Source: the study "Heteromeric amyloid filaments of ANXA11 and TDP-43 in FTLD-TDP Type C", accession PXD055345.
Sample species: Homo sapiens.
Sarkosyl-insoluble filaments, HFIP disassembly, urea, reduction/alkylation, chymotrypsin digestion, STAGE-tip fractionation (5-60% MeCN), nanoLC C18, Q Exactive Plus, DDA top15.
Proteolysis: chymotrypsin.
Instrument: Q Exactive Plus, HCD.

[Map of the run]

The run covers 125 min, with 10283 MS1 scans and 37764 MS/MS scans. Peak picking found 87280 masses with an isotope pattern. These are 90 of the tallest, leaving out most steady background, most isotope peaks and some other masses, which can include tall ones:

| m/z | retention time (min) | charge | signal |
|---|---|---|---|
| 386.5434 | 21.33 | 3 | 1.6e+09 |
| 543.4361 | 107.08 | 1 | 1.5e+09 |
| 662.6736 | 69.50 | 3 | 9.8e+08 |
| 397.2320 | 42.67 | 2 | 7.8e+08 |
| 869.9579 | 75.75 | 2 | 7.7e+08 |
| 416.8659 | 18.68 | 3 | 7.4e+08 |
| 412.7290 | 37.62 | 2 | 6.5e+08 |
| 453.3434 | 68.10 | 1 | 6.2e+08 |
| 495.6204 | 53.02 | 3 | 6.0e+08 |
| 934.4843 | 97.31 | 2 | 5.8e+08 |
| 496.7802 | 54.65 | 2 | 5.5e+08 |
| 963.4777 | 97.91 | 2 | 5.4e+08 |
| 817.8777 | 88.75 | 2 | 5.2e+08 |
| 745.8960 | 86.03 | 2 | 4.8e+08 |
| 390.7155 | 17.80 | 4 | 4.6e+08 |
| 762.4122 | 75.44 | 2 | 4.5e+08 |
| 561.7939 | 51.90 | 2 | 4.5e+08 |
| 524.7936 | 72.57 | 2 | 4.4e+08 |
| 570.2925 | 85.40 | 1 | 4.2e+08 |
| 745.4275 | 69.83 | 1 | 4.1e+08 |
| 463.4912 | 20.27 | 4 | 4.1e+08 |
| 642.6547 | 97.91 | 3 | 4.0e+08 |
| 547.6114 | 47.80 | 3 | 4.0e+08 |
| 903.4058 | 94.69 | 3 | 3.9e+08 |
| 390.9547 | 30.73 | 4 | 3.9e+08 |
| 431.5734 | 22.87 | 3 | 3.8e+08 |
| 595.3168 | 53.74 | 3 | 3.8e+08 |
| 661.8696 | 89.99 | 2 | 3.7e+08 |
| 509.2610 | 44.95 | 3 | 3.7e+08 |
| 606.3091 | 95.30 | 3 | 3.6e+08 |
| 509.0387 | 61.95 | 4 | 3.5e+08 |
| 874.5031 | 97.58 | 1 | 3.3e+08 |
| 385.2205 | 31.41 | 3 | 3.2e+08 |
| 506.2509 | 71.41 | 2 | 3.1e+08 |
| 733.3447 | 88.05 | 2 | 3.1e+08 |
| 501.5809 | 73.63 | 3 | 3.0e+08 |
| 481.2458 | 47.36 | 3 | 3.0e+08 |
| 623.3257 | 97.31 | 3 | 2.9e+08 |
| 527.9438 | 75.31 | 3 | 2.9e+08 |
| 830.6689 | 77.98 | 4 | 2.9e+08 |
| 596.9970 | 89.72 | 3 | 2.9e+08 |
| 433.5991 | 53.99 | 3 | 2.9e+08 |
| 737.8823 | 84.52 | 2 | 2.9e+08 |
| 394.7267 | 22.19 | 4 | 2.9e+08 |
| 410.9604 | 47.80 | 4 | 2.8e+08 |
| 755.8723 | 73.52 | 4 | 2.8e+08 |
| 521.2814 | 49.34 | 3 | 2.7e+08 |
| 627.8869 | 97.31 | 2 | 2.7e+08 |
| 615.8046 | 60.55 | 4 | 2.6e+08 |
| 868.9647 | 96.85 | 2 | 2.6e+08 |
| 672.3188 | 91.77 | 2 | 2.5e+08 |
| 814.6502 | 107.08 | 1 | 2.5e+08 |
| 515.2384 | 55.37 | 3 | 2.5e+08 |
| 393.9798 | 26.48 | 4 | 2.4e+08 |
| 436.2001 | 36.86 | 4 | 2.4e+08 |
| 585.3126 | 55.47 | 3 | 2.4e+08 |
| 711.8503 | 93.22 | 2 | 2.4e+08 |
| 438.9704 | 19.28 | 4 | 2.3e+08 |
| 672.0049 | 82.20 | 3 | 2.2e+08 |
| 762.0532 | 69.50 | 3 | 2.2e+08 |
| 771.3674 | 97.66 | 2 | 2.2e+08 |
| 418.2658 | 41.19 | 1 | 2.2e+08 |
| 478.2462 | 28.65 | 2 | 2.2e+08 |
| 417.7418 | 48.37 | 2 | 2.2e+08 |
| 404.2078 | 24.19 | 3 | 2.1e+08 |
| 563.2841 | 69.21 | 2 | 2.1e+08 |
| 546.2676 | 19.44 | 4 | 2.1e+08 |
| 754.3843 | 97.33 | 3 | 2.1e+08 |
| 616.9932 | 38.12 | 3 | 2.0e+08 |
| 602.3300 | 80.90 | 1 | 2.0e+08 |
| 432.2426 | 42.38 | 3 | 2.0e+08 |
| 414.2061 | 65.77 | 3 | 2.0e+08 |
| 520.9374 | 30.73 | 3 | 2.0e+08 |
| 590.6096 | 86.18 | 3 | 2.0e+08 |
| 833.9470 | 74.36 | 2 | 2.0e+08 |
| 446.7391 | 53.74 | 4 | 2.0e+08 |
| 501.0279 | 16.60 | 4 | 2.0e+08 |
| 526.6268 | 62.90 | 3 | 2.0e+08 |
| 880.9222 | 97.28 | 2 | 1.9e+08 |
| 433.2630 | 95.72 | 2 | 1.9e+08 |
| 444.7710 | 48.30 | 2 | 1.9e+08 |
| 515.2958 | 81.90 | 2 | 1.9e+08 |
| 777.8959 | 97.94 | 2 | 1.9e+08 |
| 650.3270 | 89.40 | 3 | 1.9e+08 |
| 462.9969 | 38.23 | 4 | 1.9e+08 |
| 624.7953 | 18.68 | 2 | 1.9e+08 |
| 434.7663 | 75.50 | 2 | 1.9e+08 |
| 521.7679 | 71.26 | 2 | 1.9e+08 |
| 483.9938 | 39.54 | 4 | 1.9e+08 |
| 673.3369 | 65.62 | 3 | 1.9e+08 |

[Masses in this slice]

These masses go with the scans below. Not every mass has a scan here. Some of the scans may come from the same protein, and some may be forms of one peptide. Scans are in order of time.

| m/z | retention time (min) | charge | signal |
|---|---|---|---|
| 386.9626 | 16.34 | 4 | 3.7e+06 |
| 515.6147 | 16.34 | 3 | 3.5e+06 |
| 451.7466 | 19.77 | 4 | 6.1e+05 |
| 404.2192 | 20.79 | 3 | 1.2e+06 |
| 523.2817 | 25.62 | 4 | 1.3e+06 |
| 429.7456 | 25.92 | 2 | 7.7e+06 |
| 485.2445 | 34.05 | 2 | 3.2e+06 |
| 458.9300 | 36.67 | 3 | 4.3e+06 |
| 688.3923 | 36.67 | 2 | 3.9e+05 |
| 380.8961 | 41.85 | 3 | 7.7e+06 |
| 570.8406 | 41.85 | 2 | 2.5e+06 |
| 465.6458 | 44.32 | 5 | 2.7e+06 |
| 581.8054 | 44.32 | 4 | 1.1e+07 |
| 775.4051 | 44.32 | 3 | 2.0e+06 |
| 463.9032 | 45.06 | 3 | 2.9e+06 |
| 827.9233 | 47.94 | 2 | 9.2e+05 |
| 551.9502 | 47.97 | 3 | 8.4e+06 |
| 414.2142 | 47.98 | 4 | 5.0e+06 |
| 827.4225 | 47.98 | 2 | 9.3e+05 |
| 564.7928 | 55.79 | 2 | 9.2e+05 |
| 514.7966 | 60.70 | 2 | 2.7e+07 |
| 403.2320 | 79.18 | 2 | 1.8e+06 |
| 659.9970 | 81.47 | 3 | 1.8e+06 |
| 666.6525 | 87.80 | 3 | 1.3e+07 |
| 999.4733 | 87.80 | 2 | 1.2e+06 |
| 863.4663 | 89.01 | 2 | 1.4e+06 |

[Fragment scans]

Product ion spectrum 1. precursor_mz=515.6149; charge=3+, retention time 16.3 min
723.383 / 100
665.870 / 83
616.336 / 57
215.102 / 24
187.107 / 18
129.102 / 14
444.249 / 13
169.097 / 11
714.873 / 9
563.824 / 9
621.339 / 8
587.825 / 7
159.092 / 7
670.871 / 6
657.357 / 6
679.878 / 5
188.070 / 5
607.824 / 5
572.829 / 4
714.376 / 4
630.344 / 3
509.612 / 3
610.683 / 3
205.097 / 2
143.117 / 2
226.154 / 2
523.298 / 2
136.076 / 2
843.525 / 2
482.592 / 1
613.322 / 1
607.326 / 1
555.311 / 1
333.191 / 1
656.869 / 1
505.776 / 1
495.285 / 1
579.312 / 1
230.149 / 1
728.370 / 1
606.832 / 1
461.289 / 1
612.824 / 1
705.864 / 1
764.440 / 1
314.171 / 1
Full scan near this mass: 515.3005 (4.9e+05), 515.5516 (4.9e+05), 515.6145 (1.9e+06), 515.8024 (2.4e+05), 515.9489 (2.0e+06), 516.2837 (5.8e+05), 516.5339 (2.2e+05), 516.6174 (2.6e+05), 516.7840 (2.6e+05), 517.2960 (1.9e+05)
Peptide: VDVGGQRSERKKW - firm, 99%
Protein: Guanine nucleotide-binding protein G(z) subunit alpha (GNAZ, P19086)
Assigned peaks:
- W immonium, 159.092
- a2, 187.107
- y1, 205.097
- b2, 215.102
- b3, 314.171
- y2, 333.191
- y11+++, 444.249
- y3, 461.289
- y12+++, 482.592
- y7++, 495.285
- prec-H2O+++, 509.612
- y9-NH3++, 579.312
- y9++, 587.825
- y10-H2O++, 607.326
- y10-NH3++, 607.824
- y10++, 616.336
- y11-H2O++, 656.869
- y11-NH3++, 657.357
- y11++, 665.870
- b12++, 670.871
- y12-H2O++, 714.376
- y12-NH3++, 714.873
- y12++, 723.383

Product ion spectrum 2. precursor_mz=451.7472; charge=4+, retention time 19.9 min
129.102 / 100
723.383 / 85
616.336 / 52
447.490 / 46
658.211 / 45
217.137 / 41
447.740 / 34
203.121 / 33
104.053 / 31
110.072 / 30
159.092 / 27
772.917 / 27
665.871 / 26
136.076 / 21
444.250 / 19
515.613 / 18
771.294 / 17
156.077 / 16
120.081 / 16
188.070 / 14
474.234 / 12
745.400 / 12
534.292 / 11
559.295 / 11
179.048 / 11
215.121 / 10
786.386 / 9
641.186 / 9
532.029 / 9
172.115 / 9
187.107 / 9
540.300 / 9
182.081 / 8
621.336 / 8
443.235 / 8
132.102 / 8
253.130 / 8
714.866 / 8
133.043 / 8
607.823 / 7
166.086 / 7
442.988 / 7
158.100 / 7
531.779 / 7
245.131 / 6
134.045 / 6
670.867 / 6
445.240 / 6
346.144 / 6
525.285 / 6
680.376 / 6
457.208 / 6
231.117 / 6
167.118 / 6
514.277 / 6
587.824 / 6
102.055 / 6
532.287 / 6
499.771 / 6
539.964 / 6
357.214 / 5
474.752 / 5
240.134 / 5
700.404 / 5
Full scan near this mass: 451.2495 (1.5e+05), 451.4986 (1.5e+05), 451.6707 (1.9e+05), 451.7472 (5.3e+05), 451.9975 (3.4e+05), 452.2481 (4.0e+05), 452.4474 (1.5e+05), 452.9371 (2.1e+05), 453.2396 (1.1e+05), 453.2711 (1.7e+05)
Compared with scan 1, this peptide measures about 259.14 Da heavier. Recurring here: that scan's y9++, y10++, y11++, y11+++ and y12++. Moved by the same mass: that scan's b2 to 474.234 (b4 here).
Peptide: KMVDVGGQRSERKKW - good, 90%
Protein: Guanine nucleotide-binding protein G(z) subunit alpha (GNAZ, P19086)
Assigned peaks:
- E immonium, 102.055
- M immonium, 104.053
- W immonium, 159.092
- int(MVD), 346.144
- y11+++, 444.250
- prec-NH3++++, 447.490
- prec-NH3++++ iso1, 447.740
- b4-NH3, 457.208
- b4, 474.234
- y13+++, 515.613
- y14+++, 559.295
- y9++, 587.824
- y10-NH3++, 607.823
- y10++, 616.336
- y11++, 665.871
- y12-NH3++, 714.866
- y12++, 723.383
- y13++, 772.917

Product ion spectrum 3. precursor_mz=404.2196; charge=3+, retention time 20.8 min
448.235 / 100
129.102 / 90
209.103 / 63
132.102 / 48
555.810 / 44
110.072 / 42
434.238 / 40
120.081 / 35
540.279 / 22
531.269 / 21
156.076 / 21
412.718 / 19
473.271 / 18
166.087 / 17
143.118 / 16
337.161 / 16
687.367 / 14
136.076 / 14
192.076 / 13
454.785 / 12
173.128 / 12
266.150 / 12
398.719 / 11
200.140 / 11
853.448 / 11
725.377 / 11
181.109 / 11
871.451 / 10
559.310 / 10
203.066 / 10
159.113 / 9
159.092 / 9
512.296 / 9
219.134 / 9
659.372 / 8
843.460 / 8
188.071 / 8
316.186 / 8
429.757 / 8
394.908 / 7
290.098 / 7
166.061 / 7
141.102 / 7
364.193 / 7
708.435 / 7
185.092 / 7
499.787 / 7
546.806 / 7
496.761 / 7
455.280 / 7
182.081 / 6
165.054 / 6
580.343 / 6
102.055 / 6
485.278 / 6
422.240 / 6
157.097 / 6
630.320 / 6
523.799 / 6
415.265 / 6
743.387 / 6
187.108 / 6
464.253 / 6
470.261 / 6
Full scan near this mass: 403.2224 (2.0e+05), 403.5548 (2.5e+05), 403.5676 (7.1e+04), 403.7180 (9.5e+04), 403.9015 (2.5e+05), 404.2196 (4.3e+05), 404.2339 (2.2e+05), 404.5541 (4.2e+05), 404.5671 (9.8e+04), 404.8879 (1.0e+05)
Peptide: AHQHRPPAPSL - firm, 99%
Protein: Alpha-tubulin N-acetyltransferase 1 (ATAT1, Q5SQI0)
Assigned peaks:
- H immonium, 110.072
- y1, 132.102
- a2, 181.109
- b2, 209.103
- y2, 219.134
- int(PPA), 266.150
- y3, 316.186
- b3, 337.161
- b6++, 364.193
- b7++, 412.718
- b8++, 448.235
- b9++, 496.761
- b10-H2O++, 531.269
- b10++, 540.279
- b5, 630.320

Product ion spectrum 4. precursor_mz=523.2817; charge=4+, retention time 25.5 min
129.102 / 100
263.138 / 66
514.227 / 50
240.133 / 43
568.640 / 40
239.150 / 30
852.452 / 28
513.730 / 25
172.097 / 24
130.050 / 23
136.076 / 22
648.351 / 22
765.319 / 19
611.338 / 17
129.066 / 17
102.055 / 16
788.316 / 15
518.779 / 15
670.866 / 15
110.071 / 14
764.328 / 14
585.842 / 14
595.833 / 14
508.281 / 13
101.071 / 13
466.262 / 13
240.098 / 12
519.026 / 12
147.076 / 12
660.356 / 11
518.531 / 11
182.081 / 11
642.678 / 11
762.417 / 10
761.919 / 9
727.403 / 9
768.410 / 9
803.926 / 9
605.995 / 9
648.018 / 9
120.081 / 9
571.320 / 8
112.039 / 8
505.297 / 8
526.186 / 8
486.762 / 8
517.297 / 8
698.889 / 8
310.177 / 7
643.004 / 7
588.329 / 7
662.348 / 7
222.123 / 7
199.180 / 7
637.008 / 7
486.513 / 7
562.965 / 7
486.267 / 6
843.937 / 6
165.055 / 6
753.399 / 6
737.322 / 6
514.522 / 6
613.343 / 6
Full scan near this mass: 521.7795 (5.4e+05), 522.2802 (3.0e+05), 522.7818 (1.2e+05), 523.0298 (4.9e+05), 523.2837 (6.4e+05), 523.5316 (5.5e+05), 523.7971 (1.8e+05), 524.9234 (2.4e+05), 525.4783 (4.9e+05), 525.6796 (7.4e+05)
Peptide: no peptide assigned

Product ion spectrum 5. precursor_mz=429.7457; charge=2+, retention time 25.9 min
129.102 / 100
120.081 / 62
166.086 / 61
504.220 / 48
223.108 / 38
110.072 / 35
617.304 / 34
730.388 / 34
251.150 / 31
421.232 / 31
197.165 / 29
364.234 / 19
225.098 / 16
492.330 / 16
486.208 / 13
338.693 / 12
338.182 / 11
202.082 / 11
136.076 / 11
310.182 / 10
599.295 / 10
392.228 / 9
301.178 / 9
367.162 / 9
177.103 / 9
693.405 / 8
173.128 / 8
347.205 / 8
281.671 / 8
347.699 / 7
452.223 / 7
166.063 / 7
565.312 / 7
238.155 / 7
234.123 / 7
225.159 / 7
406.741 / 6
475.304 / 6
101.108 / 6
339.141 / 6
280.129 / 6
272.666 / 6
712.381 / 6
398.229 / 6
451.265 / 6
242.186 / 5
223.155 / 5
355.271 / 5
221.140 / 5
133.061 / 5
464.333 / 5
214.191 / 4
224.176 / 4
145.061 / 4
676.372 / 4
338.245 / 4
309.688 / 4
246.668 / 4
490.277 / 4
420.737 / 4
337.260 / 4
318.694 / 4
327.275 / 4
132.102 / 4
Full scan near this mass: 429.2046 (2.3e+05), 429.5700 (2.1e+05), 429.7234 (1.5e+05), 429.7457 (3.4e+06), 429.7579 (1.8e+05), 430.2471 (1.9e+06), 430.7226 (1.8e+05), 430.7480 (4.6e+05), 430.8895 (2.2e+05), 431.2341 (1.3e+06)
Peptide: KIIHSGGF - firm, 99%
Protein: Guanine nucleotide-binding protein G(z) subunit alpha (GNAZ, P19086)
Assigned peaks:
- a1, 101.108
- H immonium, 110.072
- F immonium, 120.081
- int(SG), 145.061
- y1, 166.086
- int(SGG), 202.082
- a2, 214.191
- y2, 223.108
- int(IH-CO), 223.155
- b2-H2O, 224.176
- int(HS), 225.098
- b2-NH3, 225.159
- b4-NH3++, 238.155
- b2, 242.186
- b4++, 246.668
- int(IH), 251.150
- y3, 280.129
- b5-NH3++, 281.671
- b6-H2O++, 309.688
- b6-NH3++, 310.182
- b6++, 318.694
- a3, 327.275
- b3-H2O, 337.260
- int(IHS), 338.182
- b3-NH3, 338.245
- b7-NH3++, 338.693
- int(HSGG), 339.141
- b7++, 347.205
- b3, 355.271
- int(IIH), 364.234
- y4, 367.162
- prec-H2O++, 420.737
- prec-NH3++, 421.232
- int(IIHS), 451.265
- a4, 464.333
- b4-NH3, 475.304
- y5-H2O, 486.208
- b4, 492.330
- y5, 504.220
- y6-H2O, 599.295
- y6, 617.304
- b7-NH3, 676.372
- b7, 693.405
- y7-H2O, 712.381
- y7, 730.388

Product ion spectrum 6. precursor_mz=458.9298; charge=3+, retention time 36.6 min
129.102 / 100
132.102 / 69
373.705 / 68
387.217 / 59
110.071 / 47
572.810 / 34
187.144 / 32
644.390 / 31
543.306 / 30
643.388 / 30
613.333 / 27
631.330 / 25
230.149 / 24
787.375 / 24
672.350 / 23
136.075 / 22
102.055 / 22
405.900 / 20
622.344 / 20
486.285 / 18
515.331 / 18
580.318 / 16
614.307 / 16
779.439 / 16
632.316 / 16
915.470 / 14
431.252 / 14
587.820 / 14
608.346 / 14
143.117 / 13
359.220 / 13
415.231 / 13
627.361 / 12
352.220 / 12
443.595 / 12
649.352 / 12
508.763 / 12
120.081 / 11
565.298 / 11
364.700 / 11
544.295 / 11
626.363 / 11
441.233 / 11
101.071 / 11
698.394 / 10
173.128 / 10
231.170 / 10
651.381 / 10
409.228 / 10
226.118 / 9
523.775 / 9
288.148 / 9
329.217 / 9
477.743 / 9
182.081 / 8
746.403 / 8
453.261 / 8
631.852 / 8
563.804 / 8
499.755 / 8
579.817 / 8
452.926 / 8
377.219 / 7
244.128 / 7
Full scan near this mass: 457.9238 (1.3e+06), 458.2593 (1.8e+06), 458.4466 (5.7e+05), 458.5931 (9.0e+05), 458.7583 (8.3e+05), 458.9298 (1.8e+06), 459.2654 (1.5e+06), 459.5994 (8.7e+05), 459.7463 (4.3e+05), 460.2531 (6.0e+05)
Peptide: RMVVGEDKTKVL - firm, 99%
Protein: Phosphatidate cytidylyltransferase, mitochondrial (TAMM41, Q96BW9)
Assigned peaks:
- E immonium, 102.055
- y1, 132.102
- y2, 231.170
- b2, 288.148
- int(TKV), 329.217
- y6++, 352.220
- a3, 359.220
- b3, 387.217
- prec-H2O+++, 452.926
- prec-H2O+++ iso1, 453.261
- b4, 486.285
- b9-H2O++, 499.755
- b9++, 508.763
- b5, 543.306
- b10-H2O++, 563.804
- b10++, 572.810
- b11-H2O++, 613.333
- b11++, 622.344
- b6, 672.350
- b7, 787.375
- b8, 915.470

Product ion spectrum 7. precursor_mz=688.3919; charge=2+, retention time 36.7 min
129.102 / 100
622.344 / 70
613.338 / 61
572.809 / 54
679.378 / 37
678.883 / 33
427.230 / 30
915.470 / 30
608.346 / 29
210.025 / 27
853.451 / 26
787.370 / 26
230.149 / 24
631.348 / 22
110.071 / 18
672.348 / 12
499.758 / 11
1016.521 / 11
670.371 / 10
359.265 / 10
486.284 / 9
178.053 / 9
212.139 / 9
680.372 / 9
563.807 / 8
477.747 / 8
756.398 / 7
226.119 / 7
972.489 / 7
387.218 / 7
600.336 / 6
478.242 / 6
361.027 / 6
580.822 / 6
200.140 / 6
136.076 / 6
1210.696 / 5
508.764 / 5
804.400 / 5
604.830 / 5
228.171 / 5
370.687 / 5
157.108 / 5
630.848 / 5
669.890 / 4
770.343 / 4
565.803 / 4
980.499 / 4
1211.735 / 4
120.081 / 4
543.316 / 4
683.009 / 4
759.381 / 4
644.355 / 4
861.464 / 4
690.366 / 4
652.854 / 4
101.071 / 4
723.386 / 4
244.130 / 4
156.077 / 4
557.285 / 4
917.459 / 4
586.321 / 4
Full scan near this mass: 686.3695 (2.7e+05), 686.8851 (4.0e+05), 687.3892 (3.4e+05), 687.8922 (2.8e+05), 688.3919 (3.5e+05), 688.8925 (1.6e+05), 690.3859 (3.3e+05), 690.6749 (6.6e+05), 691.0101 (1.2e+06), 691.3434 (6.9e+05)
Peptide: RMVVGEDKTKVL picked at isotope +1 - firm, 99%
Protein: Phosphatidate cytidylyltransferase, mitochondrial (TAMM41, Q96BW9)
Assigned peaks:
- int(KT-H2O), 212.139
- int(KV), 228.171
- int(KT), 230.149
- int(DK), 244.130
- y3, 359.265
- b3, 387.218
- b4, 486.284
- b9-H2O++, 499.758
- b9++, 508.764
- b10-H2O++, 563.807
- b10++, 572.809
- b11-H2O++, 613.338
- b11++, 622.344
- a6, 644.355
- b6, 672.348
- prec-H2O++, 678.883
- prec-NH3++, 679.378
- a7, 759.381
- b7-NH3, 770.343
- b7, 787.370
- b8, 915.470
- b9, 1016.521

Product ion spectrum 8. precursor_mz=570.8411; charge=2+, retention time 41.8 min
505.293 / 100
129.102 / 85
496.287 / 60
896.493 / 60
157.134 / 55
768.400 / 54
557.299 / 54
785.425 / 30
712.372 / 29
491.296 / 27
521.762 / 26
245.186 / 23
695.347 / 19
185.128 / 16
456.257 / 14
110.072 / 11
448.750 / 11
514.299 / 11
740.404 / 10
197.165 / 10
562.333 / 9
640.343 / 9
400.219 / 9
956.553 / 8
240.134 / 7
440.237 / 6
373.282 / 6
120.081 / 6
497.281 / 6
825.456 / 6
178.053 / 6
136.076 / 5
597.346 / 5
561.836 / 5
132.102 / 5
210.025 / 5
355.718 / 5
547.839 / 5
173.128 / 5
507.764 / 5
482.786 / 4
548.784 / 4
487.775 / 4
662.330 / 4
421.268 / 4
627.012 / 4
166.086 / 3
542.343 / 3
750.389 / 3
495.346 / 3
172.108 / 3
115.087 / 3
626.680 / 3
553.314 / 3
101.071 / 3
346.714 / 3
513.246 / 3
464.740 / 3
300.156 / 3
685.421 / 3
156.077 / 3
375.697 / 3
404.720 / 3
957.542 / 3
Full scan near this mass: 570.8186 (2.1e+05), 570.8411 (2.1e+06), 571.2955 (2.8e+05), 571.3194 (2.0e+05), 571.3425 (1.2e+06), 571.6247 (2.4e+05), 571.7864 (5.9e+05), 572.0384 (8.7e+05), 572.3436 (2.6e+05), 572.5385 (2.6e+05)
Peptide: AIDRPSQKLL - firm, 99%
Protein: Alpha-tubulin N-acetyltransferase 1 (ATAT1, Q5SQI0)
Assigned peaks:
- Q immonium, 101.071
- y1, 132.102
- a2, 157.134
- b2, 185.128
- y2, 245.186
- b3, 300.156
- y3, 373.282
- b7-H2O++, 375.697
- y7++, 421.268
- b8-NH3++, 440.237
- b8++, 448.750
- b4, 456.257
- b9-H2O++, 496.287
- b9++, 505.293
- b5, 553.314
- prec-H2O++, 561.836
- prec-NH3++, 562.333
- b6, 640.343
- y6, 685.421
- a7, 740.404
- b7-H2O, 750.389
- b7, 768.400
- b8, 896.493
- y8, 956.553

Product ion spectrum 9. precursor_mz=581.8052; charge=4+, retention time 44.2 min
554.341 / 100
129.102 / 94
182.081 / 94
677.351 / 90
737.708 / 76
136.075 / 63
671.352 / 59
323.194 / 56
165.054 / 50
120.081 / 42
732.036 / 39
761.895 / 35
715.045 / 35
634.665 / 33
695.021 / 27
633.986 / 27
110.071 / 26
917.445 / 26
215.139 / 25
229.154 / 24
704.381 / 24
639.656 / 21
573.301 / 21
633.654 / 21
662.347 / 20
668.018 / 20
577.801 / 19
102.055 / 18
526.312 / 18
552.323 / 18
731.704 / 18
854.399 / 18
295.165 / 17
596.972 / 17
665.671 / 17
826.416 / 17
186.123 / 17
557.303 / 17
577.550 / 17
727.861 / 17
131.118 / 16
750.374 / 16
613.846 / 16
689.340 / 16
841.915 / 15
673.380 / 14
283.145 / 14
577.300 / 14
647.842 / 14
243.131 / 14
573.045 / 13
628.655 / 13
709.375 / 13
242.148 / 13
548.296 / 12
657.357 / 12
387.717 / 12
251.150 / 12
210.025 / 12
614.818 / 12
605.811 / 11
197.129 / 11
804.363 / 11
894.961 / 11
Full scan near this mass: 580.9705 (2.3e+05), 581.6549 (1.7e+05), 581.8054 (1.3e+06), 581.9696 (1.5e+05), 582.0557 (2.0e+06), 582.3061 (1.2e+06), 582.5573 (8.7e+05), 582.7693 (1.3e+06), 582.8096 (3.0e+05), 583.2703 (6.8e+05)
Peptide: IQRQFEDLNRNKETKEIY - firm, 99%
Protein: Guanine nucleotide-binding protein G(z) subunit alpha (GNAZ, P19086)
Assigned peaks:
- E immonium, 102.055
- F immonium, 120.081
- Y immonium, 136.075
- y1, 182.081
- b2, 242.148
- y2, 295.165
- b4, 526.312
- prec-H2O++++, 577.300
- prec-NH3++++, 577.550
- prec-NH3++++ iso1, 577.801
- y10++, 647.842
- b5, 673.380
- b16+++, 677.351
- y16+++, 695.021
- y11++, 704.381
- b17+++, 715.045
- y17+++, 737.708
- y12++, 761.895
- y13++, 826.416
- b7, 917.445

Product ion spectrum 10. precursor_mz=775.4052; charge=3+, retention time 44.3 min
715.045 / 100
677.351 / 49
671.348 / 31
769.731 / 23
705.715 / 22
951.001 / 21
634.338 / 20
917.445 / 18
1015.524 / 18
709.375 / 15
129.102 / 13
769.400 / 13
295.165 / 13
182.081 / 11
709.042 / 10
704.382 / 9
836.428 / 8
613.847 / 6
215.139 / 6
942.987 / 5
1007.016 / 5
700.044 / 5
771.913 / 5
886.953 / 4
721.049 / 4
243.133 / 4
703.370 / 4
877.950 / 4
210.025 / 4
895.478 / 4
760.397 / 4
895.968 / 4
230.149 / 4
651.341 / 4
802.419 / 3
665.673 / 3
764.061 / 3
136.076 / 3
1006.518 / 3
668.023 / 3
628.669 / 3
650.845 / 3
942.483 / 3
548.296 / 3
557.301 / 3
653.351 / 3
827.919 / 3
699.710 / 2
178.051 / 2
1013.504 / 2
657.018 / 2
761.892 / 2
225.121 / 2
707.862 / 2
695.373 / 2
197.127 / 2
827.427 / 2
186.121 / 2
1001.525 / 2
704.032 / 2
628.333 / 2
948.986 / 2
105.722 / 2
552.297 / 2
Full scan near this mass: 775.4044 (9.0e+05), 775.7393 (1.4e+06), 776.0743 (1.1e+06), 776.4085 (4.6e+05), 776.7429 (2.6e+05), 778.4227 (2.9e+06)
The same neutral mass as scan 9, at another charge and at about the same time. Recurring here: scan 9's b7, y1, y2, y11++ and y12++.
Peptide: IQRQFEDLNRNKETKEIY - firm, 99%
Protein: Guanine nucleotide-binding protein G(z) subunit alpha (GNAZ, P19086)
Assigned peaks:
- Y immonium, 136.076
- y1, 182.081
- b2-NH3, 225.121
- y2, 295.165
- y4, 552.297
- b10++, 650.845
- b10++ iso1, 651.341
- y5, 653.351
- y11-H2O++, 695.373
- y11++, 704.382
- b11++, 707.862
- y12++, 761.892
- prec-H2O+++, 769.400
- prec-NH3+++, 769.731
- b12++, 771.913
- b6, 802.419
- b13-H2O++, 827.427
- b13-NH3++, 827.919
- b13++, 836.428
- b14-H2O++, 877.950
- b14++, 886.953
- b7, 917.445
- b15-NH3++, 942.483
- b15-NH3++ iso1, 942.987
- b15++, 951.001
- y8-H2O, 1006.518
- b16-NH3++, 1007.016
- b8-NH3, 1013.504
- b16++, 1015.524

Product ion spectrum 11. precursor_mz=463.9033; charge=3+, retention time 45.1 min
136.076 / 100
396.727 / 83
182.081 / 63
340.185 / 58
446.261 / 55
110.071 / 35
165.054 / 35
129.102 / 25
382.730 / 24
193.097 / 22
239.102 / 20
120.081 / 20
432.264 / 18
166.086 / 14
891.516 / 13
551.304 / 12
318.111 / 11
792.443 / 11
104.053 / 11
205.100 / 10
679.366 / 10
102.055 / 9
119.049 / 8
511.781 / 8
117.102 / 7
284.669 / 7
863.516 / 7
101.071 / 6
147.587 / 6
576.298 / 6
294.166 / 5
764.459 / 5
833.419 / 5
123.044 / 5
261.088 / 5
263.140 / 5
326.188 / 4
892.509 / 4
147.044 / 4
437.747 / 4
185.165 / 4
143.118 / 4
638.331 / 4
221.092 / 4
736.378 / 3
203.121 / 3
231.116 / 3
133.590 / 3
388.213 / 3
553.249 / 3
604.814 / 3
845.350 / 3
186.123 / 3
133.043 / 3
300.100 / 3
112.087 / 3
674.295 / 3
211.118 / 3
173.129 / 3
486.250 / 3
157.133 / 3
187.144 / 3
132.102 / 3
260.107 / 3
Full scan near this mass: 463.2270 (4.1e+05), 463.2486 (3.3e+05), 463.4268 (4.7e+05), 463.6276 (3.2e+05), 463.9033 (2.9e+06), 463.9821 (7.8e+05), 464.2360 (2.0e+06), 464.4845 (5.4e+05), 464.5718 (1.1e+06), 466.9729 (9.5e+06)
Peptide: VSRAHQLVMEGY - firm, 99%
Protein: Serine/threonine-protein phosphatase 2A catalytic subunit alpha isoform (PPP2CA, P67775) (or a close relative)
Assigned peaks:
- Q immonium, 101.071
- E immonium, 102.055
- M immonium, 104.053
- H immonium, 110.071
- R-NH3 immonium, 112.087
- Y immonium, 136.076
- y1, 182.081
- int(VM-CO), 203.121
- y2-H2O, 221.092
- int(VM), 231.116
- y2, 239.102
- int(ME), 261.088
- int(MEG-H2O), 300.100
- int(MEG), 318.111
- b6++, 340.185
- b7-NH3++, 388.213
- b7++, 396.727
- b8-NH3++, 437.747
- b8++, 446.261
- b9++, 511.781
- b5, 551.304
- b10++, 576.298
- b11++, 604.814
- b6, 679.366
- b7, 792.443
- a8, 863.516
- b8, 891.516

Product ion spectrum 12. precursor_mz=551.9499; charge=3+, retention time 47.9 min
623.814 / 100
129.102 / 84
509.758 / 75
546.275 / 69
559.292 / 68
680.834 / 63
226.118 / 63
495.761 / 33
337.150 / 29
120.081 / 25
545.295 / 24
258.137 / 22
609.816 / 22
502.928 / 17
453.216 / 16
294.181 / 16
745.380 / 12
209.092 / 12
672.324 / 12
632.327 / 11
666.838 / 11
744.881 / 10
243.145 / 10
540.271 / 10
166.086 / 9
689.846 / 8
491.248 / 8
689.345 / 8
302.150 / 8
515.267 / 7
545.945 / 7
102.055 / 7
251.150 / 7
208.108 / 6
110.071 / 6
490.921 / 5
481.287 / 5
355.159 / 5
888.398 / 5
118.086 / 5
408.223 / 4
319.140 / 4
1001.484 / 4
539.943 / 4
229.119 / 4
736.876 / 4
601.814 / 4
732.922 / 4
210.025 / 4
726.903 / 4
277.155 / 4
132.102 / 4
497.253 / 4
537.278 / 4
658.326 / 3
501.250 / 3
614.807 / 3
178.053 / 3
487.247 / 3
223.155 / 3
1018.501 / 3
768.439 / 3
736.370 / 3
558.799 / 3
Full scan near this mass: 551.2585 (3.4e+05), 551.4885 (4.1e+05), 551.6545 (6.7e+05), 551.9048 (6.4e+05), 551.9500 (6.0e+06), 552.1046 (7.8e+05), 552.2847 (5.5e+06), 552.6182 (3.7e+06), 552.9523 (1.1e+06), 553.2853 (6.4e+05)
Peptide: RSRDMTTGIVENKF - firm, 99%
Protein: Guanine nucleotide-binding protein G(z) subunit alpha (GNAZ, P19086)
Assigned peaks:
- E immonium, 102.055
- F immonium, 120.081
- y1, 166.086
- int(VE), 229.119
- int(NK), 243.145
- b4++, 258.137
- y2-NH3, 277.155
- y2, 294.181
- y3, 408.223
- b8++, 453.216
- y9-H2O++, 495.761
- b4-H2O, 497.253
- b9++, 509.758
- b4, 515.267
- prec-H2O+++, 545.945
- prec-NH3+++, 546.275
- b10++, 559.292
- b11-H2O++, 614.807
- b11++, 623.814
- b12-NH3++, 672.324
- b12++, 680.834
- b13-NH3++, 736.370
- b13-NH3++ iso1, 736.876
- b13++, 744.881
- b13++ iso1, 745.380
- b8-NH3, 888.398
- b9-NH3, 1001.484
- b9, 1018.501

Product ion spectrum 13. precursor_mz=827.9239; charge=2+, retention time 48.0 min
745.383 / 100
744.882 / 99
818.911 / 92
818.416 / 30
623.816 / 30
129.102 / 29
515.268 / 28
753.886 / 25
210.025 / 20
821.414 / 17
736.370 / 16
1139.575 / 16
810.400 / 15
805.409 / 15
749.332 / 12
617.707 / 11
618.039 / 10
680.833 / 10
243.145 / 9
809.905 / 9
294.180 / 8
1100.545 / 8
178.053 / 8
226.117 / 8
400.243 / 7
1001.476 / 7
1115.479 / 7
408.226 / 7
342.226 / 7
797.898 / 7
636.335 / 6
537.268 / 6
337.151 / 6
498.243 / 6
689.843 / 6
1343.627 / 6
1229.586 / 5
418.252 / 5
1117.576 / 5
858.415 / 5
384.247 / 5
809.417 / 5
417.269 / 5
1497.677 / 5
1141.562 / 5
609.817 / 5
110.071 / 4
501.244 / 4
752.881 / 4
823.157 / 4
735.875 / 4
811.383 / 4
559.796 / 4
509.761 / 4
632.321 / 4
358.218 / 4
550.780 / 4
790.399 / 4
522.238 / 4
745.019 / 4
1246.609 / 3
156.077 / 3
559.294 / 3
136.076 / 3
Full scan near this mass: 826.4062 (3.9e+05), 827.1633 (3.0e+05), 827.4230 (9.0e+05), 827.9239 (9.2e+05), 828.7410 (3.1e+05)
Peptide: RSRDMTTGIVENKF picked at isotope +1 - firm, 99%
Protein: Guanine nucleotide-binding protein G(z) subunit alpha (GNAZ, P19086)
Assigned peaks:
- int(NK), 243.145
- y2, 294.180
- b3, 400.243
- y3, 408.226
- b4-NH3, 498.243
- b9-NH3++, 501.244
- b9++, 509.761
- b4, 515.268
- y4, 537.268
- b10-NH3++, 550.780
- b10++, 559.294
- b10++ iso1, 559.796
- b11++, 623.816
- y5, 636.335
- b12++, 680.833
- b13-H2O++, 735.875
- b13-NH3++, 736.370
- b13++, 744.882
- b13++ iso1, 745.383
- prec-H2O++, 818.416
- prec-NH3++, 818.911
- b9-NH3, 1001.476
- b10-NH3, 1100.545
- b10, 1117.576
- y10, 1139.575
- b11-NH3, 1229.586
- b11, 1246.609
- b12-NH3, 1343.627

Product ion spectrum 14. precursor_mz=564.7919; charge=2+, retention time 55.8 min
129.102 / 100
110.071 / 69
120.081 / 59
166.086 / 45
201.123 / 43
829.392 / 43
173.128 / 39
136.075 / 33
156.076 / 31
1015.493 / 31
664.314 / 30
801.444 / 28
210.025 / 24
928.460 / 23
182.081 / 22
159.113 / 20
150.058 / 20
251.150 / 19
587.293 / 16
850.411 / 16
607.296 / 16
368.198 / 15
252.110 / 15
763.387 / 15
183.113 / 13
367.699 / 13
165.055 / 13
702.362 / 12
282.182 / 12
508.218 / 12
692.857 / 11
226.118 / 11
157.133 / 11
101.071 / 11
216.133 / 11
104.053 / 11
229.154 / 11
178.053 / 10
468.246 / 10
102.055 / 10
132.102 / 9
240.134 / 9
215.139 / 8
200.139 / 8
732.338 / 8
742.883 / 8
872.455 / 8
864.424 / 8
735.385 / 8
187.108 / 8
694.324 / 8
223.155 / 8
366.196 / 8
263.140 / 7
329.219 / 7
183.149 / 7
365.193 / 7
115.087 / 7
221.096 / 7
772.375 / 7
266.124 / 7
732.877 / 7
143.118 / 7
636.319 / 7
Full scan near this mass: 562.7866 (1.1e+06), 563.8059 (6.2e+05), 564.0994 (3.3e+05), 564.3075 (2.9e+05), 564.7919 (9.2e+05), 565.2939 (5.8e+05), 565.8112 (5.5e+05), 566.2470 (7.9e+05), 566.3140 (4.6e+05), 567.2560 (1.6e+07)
Peptide: ISVGGQHQGVF - firm, 99%
Protein: Palmitoyl-protein thioesterase 1 (PPT1, P50897)
Assigned peaks:
- Q immonium, 101.071
- H immonium, 110.071
- F immonium, 120.081
- y1, 166.086
- a2, 173.128
- b2-H2O, 183.113
- b2, 201.123
- b3-H2O, 282.182
- y5, 587.293
- y7, 772.375
- y8, 829.392
- b9, 864.424
- y9, 928.460
- y10, 1015.493

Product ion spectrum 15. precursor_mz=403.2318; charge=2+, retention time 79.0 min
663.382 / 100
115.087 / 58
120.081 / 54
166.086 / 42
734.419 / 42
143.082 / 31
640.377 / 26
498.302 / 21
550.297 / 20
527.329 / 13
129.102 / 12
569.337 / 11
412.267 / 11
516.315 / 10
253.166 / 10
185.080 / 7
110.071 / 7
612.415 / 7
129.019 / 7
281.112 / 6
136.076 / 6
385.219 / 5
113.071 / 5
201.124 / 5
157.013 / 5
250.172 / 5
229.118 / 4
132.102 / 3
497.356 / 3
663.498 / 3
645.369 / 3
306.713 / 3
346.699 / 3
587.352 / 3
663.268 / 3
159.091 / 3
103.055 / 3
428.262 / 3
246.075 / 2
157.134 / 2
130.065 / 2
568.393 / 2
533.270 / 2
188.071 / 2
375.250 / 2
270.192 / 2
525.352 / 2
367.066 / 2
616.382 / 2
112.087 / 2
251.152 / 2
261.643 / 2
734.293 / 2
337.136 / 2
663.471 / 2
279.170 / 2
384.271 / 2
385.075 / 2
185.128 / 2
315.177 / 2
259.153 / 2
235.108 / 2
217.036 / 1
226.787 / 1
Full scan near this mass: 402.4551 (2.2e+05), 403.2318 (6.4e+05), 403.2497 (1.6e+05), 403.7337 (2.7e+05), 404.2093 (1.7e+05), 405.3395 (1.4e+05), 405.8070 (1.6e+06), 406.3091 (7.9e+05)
Peptide: AALRIDF - firm, 98%
Protein: Guanine nucleotide-binding protein G(z) subunit alpha (GNAZ, P19086)
Assigned peaks:
- R-NH3 immonium, 112.087
- a2, 115.087
- F immonium, 120.081
- b2, 143.082
- int(AL-CO), 157.134
- y1, 166.086
- int(AL), 185.128
- int(ID-CO), 201.124
- int(ID), 229.118
- int(LR), 270.192
- y2, 281.112
- a4, 384.271
- int(RID), 385.219
- b4, 412.267
- a5, 497.356
- int(LRID), 498.302
- b5, 525.352
- y4-NH3, 533.270
- y4, 550.297
- b6, 640.377
- y5-H2O, 645.369
- y5, 663.382
- y6, 734.419

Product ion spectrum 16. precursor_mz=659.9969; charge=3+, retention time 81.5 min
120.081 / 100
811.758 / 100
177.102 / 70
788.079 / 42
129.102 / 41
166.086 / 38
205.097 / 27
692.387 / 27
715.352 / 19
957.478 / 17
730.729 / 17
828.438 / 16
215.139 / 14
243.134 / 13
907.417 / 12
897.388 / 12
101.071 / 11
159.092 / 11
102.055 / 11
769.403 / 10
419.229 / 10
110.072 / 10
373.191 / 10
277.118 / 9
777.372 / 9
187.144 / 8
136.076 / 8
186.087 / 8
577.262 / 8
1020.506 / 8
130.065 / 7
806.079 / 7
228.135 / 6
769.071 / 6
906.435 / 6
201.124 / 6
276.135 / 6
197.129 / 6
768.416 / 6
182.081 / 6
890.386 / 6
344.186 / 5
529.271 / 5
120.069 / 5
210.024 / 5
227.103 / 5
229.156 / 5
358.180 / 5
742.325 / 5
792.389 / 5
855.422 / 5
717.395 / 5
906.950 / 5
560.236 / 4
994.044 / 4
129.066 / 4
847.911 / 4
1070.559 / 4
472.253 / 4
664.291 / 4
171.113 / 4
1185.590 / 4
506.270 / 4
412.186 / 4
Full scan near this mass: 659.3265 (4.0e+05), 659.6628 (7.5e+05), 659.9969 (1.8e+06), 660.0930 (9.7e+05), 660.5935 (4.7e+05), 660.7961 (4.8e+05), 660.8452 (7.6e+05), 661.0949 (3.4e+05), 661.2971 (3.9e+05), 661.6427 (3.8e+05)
Peptide: KSQQGWLEIDKSPEGQF picked at isotope +1 - firm, 99%
Protein: Phosphatidate cytidylyltransferase, mitochondrial (TAMM41, Q96BW9)
Assigned peaks:
- Q immonium, 101.071
- E immonium, 102.055
- F immonium, 120.081
- W immonium, 159.092
- y1, 166.086
- y2-H2O, 276.135
- y2-NH3, 277.118
- b6++, 358.180
- int(PEGQ), 412.186
- b4, 472.253
- b5, 529.271
- y5-NH3, 560.236
- y5, 577.262
- y6, 664.291
- b6, 715.352
- y7, 792.389
- b7, 828.438
- y8-NH3, 890.386
- y8, 907.417
- b8, 957.478
- y9, 1020.506
- b9, 1070.559
- b10, 1185.590

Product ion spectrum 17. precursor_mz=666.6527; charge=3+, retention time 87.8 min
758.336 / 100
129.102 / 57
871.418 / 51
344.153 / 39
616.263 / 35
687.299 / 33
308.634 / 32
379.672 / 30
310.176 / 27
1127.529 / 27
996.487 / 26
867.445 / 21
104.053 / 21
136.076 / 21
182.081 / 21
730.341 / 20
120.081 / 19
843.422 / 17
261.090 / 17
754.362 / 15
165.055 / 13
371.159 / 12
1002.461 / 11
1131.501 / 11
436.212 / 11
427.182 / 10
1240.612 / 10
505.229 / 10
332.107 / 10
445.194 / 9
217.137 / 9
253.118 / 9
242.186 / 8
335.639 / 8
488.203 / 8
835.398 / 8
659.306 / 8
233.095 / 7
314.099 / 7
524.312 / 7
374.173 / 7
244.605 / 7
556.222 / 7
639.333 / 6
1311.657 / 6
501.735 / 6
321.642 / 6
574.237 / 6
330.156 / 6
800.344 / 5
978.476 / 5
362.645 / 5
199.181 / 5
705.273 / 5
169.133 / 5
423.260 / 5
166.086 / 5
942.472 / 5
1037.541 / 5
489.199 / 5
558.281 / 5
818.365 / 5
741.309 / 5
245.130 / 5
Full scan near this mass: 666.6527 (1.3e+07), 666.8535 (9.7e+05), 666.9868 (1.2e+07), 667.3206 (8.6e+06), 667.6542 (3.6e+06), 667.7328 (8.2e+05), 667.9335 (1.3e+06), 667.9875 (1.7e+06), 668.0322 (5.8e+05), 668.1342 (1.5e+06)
Peptide: RC[Carbamidomethyl]GNQAAIMELDDTLKY - firm, 99%
Protein: Serine/threonine-protein phosphatase 2A catalytic subunit alpha isoform (PPP2CA, P67775) (or a close relative)
Assigned peaks:
- M immonium, 104.053
- Y immonium, 136.076
- y1, 182.081
- int(IM-CO), 217.137
- int(ME-CO), 233.095
- int(LK), 242.186
- b4++, 244.605
- int(IM), 245.130
- int(ME), 261.090
- b5++, 308.634
- y2, 310.176
- int(DDT-H2O), 314.099
- int(DDT), 332.107
- b6-NH3++, 335.639
- b6++, 344.153
- b7-NH3++, 371.159
- int(IME), 374.173
- b7++, 379.672
- y3, 423.260
- b8++, 436.212
- int(LDDT), 445.194
- b4, 488.203
- int(MELD), 489.199
- b9++, 501.735
- y4, 524.312
- b5, 616.263
- y5, 639.333
- a6, 659.306
- b6, 687.299
- a7, 730.341
- b7-NH3, 741.309
- y6, 754.362
- b7, 758.336
- a8, 843.422
- y7, 867.445
- b8, 871.418
- y8-H2O, 978.476
- y8, 996.487
- b9, 1002.461
- y9, 1127.529
- b10, 1131.501
- y10, 1240.612
- y11, 1311.657

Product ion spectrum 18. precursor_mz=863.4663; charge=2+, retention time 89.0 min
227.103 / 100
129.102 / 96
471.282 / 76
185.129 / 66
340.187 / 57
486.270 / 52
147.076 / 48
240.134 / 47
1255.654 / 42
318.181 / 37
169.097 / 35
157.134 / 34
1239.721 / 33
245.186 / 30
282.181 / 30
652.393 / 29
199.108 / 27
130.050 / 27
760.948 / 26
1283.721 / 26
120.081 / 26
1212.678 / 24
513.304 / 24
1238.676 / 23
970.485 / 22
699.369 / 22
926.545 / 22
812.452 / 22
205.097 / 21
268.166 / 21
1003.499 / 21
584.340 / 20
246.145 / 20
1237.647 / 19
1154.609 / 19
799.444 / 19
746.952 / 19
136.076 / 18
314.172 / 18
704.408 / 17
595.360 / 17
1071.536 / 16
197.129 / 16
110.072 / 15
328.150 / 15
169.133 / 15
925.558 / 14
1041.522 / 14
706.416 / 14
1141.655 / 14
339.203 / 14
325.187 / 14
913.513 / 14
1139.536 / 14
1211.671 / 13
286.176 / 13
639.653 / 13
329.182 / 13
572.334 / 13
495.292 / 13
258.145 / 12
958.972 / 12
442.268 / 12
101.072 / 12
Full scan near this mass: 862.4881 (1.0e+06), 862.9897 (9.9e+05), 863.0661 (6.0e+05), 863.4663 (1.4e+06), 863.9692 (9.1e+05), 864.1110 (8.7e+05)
Peptide: ALTGPAESKGEITPELL - good, 90%
Protein: Guanine nucleotide-binding protein G(z) subunit alpha (GNAZ, P19086)
Assigned peaks:
- a2, 157.134
- b2, 185.129
- y2, 245.186
- b3-H2O, 268.166
- b3, 286.176
- b4-H2O, 325.187
- int(TPE), 328.150
- int(PEL), 340.187
- y4, 471.282
- y5, 572.334
- b11, 1041.522
- b12, 1154.609
- b13-H2O, 1237.647
- b13, 1255.654

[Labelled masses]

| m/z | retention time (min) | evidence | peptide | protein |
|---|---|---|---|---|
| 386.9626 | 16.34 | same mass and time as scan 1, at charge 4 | VDVGGQRSERKKW | GNAZ |
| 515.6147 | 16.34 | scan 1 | VDVGGQRSERKKW | GNAZ |
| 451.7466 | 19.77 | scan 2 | KMVDVGGQRSERKKW | GNAZ |
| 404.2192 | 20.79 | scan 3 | AHQHRPPAPSL | ATAT1 |
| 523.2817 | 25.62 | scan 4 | unknown | - |
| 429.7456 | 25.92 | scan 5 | KIIHSGGF | GNAZ |
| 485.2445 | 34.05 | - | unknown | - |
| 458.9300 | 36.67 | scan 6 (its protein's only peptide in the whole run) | RMVVGEDKTKVL | TAMM41 (rests on one peptide) |
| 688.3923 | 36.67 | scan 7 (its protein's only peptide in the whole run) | RMVVGEDKTKVL picked at isotope +1 | TAMM41 (rests on one peptide) |
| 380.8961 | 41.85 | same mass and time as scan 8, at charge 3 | AIDRPSQKLL | ATAT1 |
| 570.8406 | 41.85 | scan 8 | AIDRPSQKLL | ATAT1 |
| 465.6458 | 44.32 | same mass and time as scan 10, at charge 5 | IQRQFEDLNRNKETKEIY | GNAZ |
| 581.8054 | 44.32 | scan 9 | IQRQFEDLNRNKETKEIY | GNAZ |
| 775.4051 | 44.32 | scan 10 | IQRQFEDLNRNKETKEIY | GNAZ |
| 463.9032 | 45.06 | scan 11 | VSRAHQLVMEGY | PPP2CA (or a close relative) |
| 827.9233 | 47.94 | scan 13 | RSRDMTTGIVENKF picked at isotope +1 | GNAZ |
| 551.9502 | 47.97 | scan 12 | RSRDMTTGIVENKF | GNAZ |
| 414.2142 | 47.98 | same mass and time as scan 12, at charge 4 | RSRDMTTGIVENKF | GNAZ |
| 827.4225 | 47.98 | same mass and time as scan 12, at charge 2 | RSRDMTTGIVENKF | GNAZ |
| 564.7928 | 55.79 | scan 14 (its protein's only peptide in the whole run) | ISVGGQHQGVF | PPT1 (rests on one peptide) |
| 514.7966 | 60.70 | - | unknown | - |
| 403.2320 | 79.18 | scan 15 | AALRIDF | GNAZ |
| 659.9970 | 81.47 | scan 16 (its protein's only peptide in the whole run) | KSQQGWLEIDKSPEGQF picked at isotope +1 | TAMM41 (rests on one peptide) |
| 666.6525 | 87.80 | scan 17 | RC[Carbamidomethyl]GNQAAIMELDDTLKY | PPP2CA (or a close relative) |
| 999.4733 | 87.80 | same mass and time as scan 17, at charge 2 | RC[Carbamidomethyl]GNQAAIMELDDTLKY | PPP2CA (or a close relative) |
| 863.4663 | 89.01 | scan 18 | ALTGPAESKGEITPELL | GNAZ |

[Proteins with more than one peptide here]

- Scans 1, 2, 5, 9, 10, 12, 13, 15 and 18: 7 peptides of Guanine nucleotide-binding protein G(z) subunit alpha (GNAZ, P19086). These scans cover residues 54-61, 89-95, 109-125, 177-190, 198-212 and 304-321 of its 355 residues.
- Scans 3 and 8: 2 peptides of Alpha-tubulin N-acetyltransferase 1 (ATAT1, Q5SQI0). These scans cover residues 155-164 and 191-201 of its 421 residues.
- Scans 6, 7 and 16: 2 peptides of Phosphatidate cytidylyltransferase, mitochondrial (TAMM41, Q96BW9). These scans cover residues 191-202 and 229-245 of its 452 residues.
- Scans 11 and 17: 2 peptides of Serine/threonine-protein phosphatase 2A catalytic subunit alpha isoform (PPP2CA, P67775). These scans cover residues 237-248 and 268-284 of its 309 residues. Each could also come from a close relative.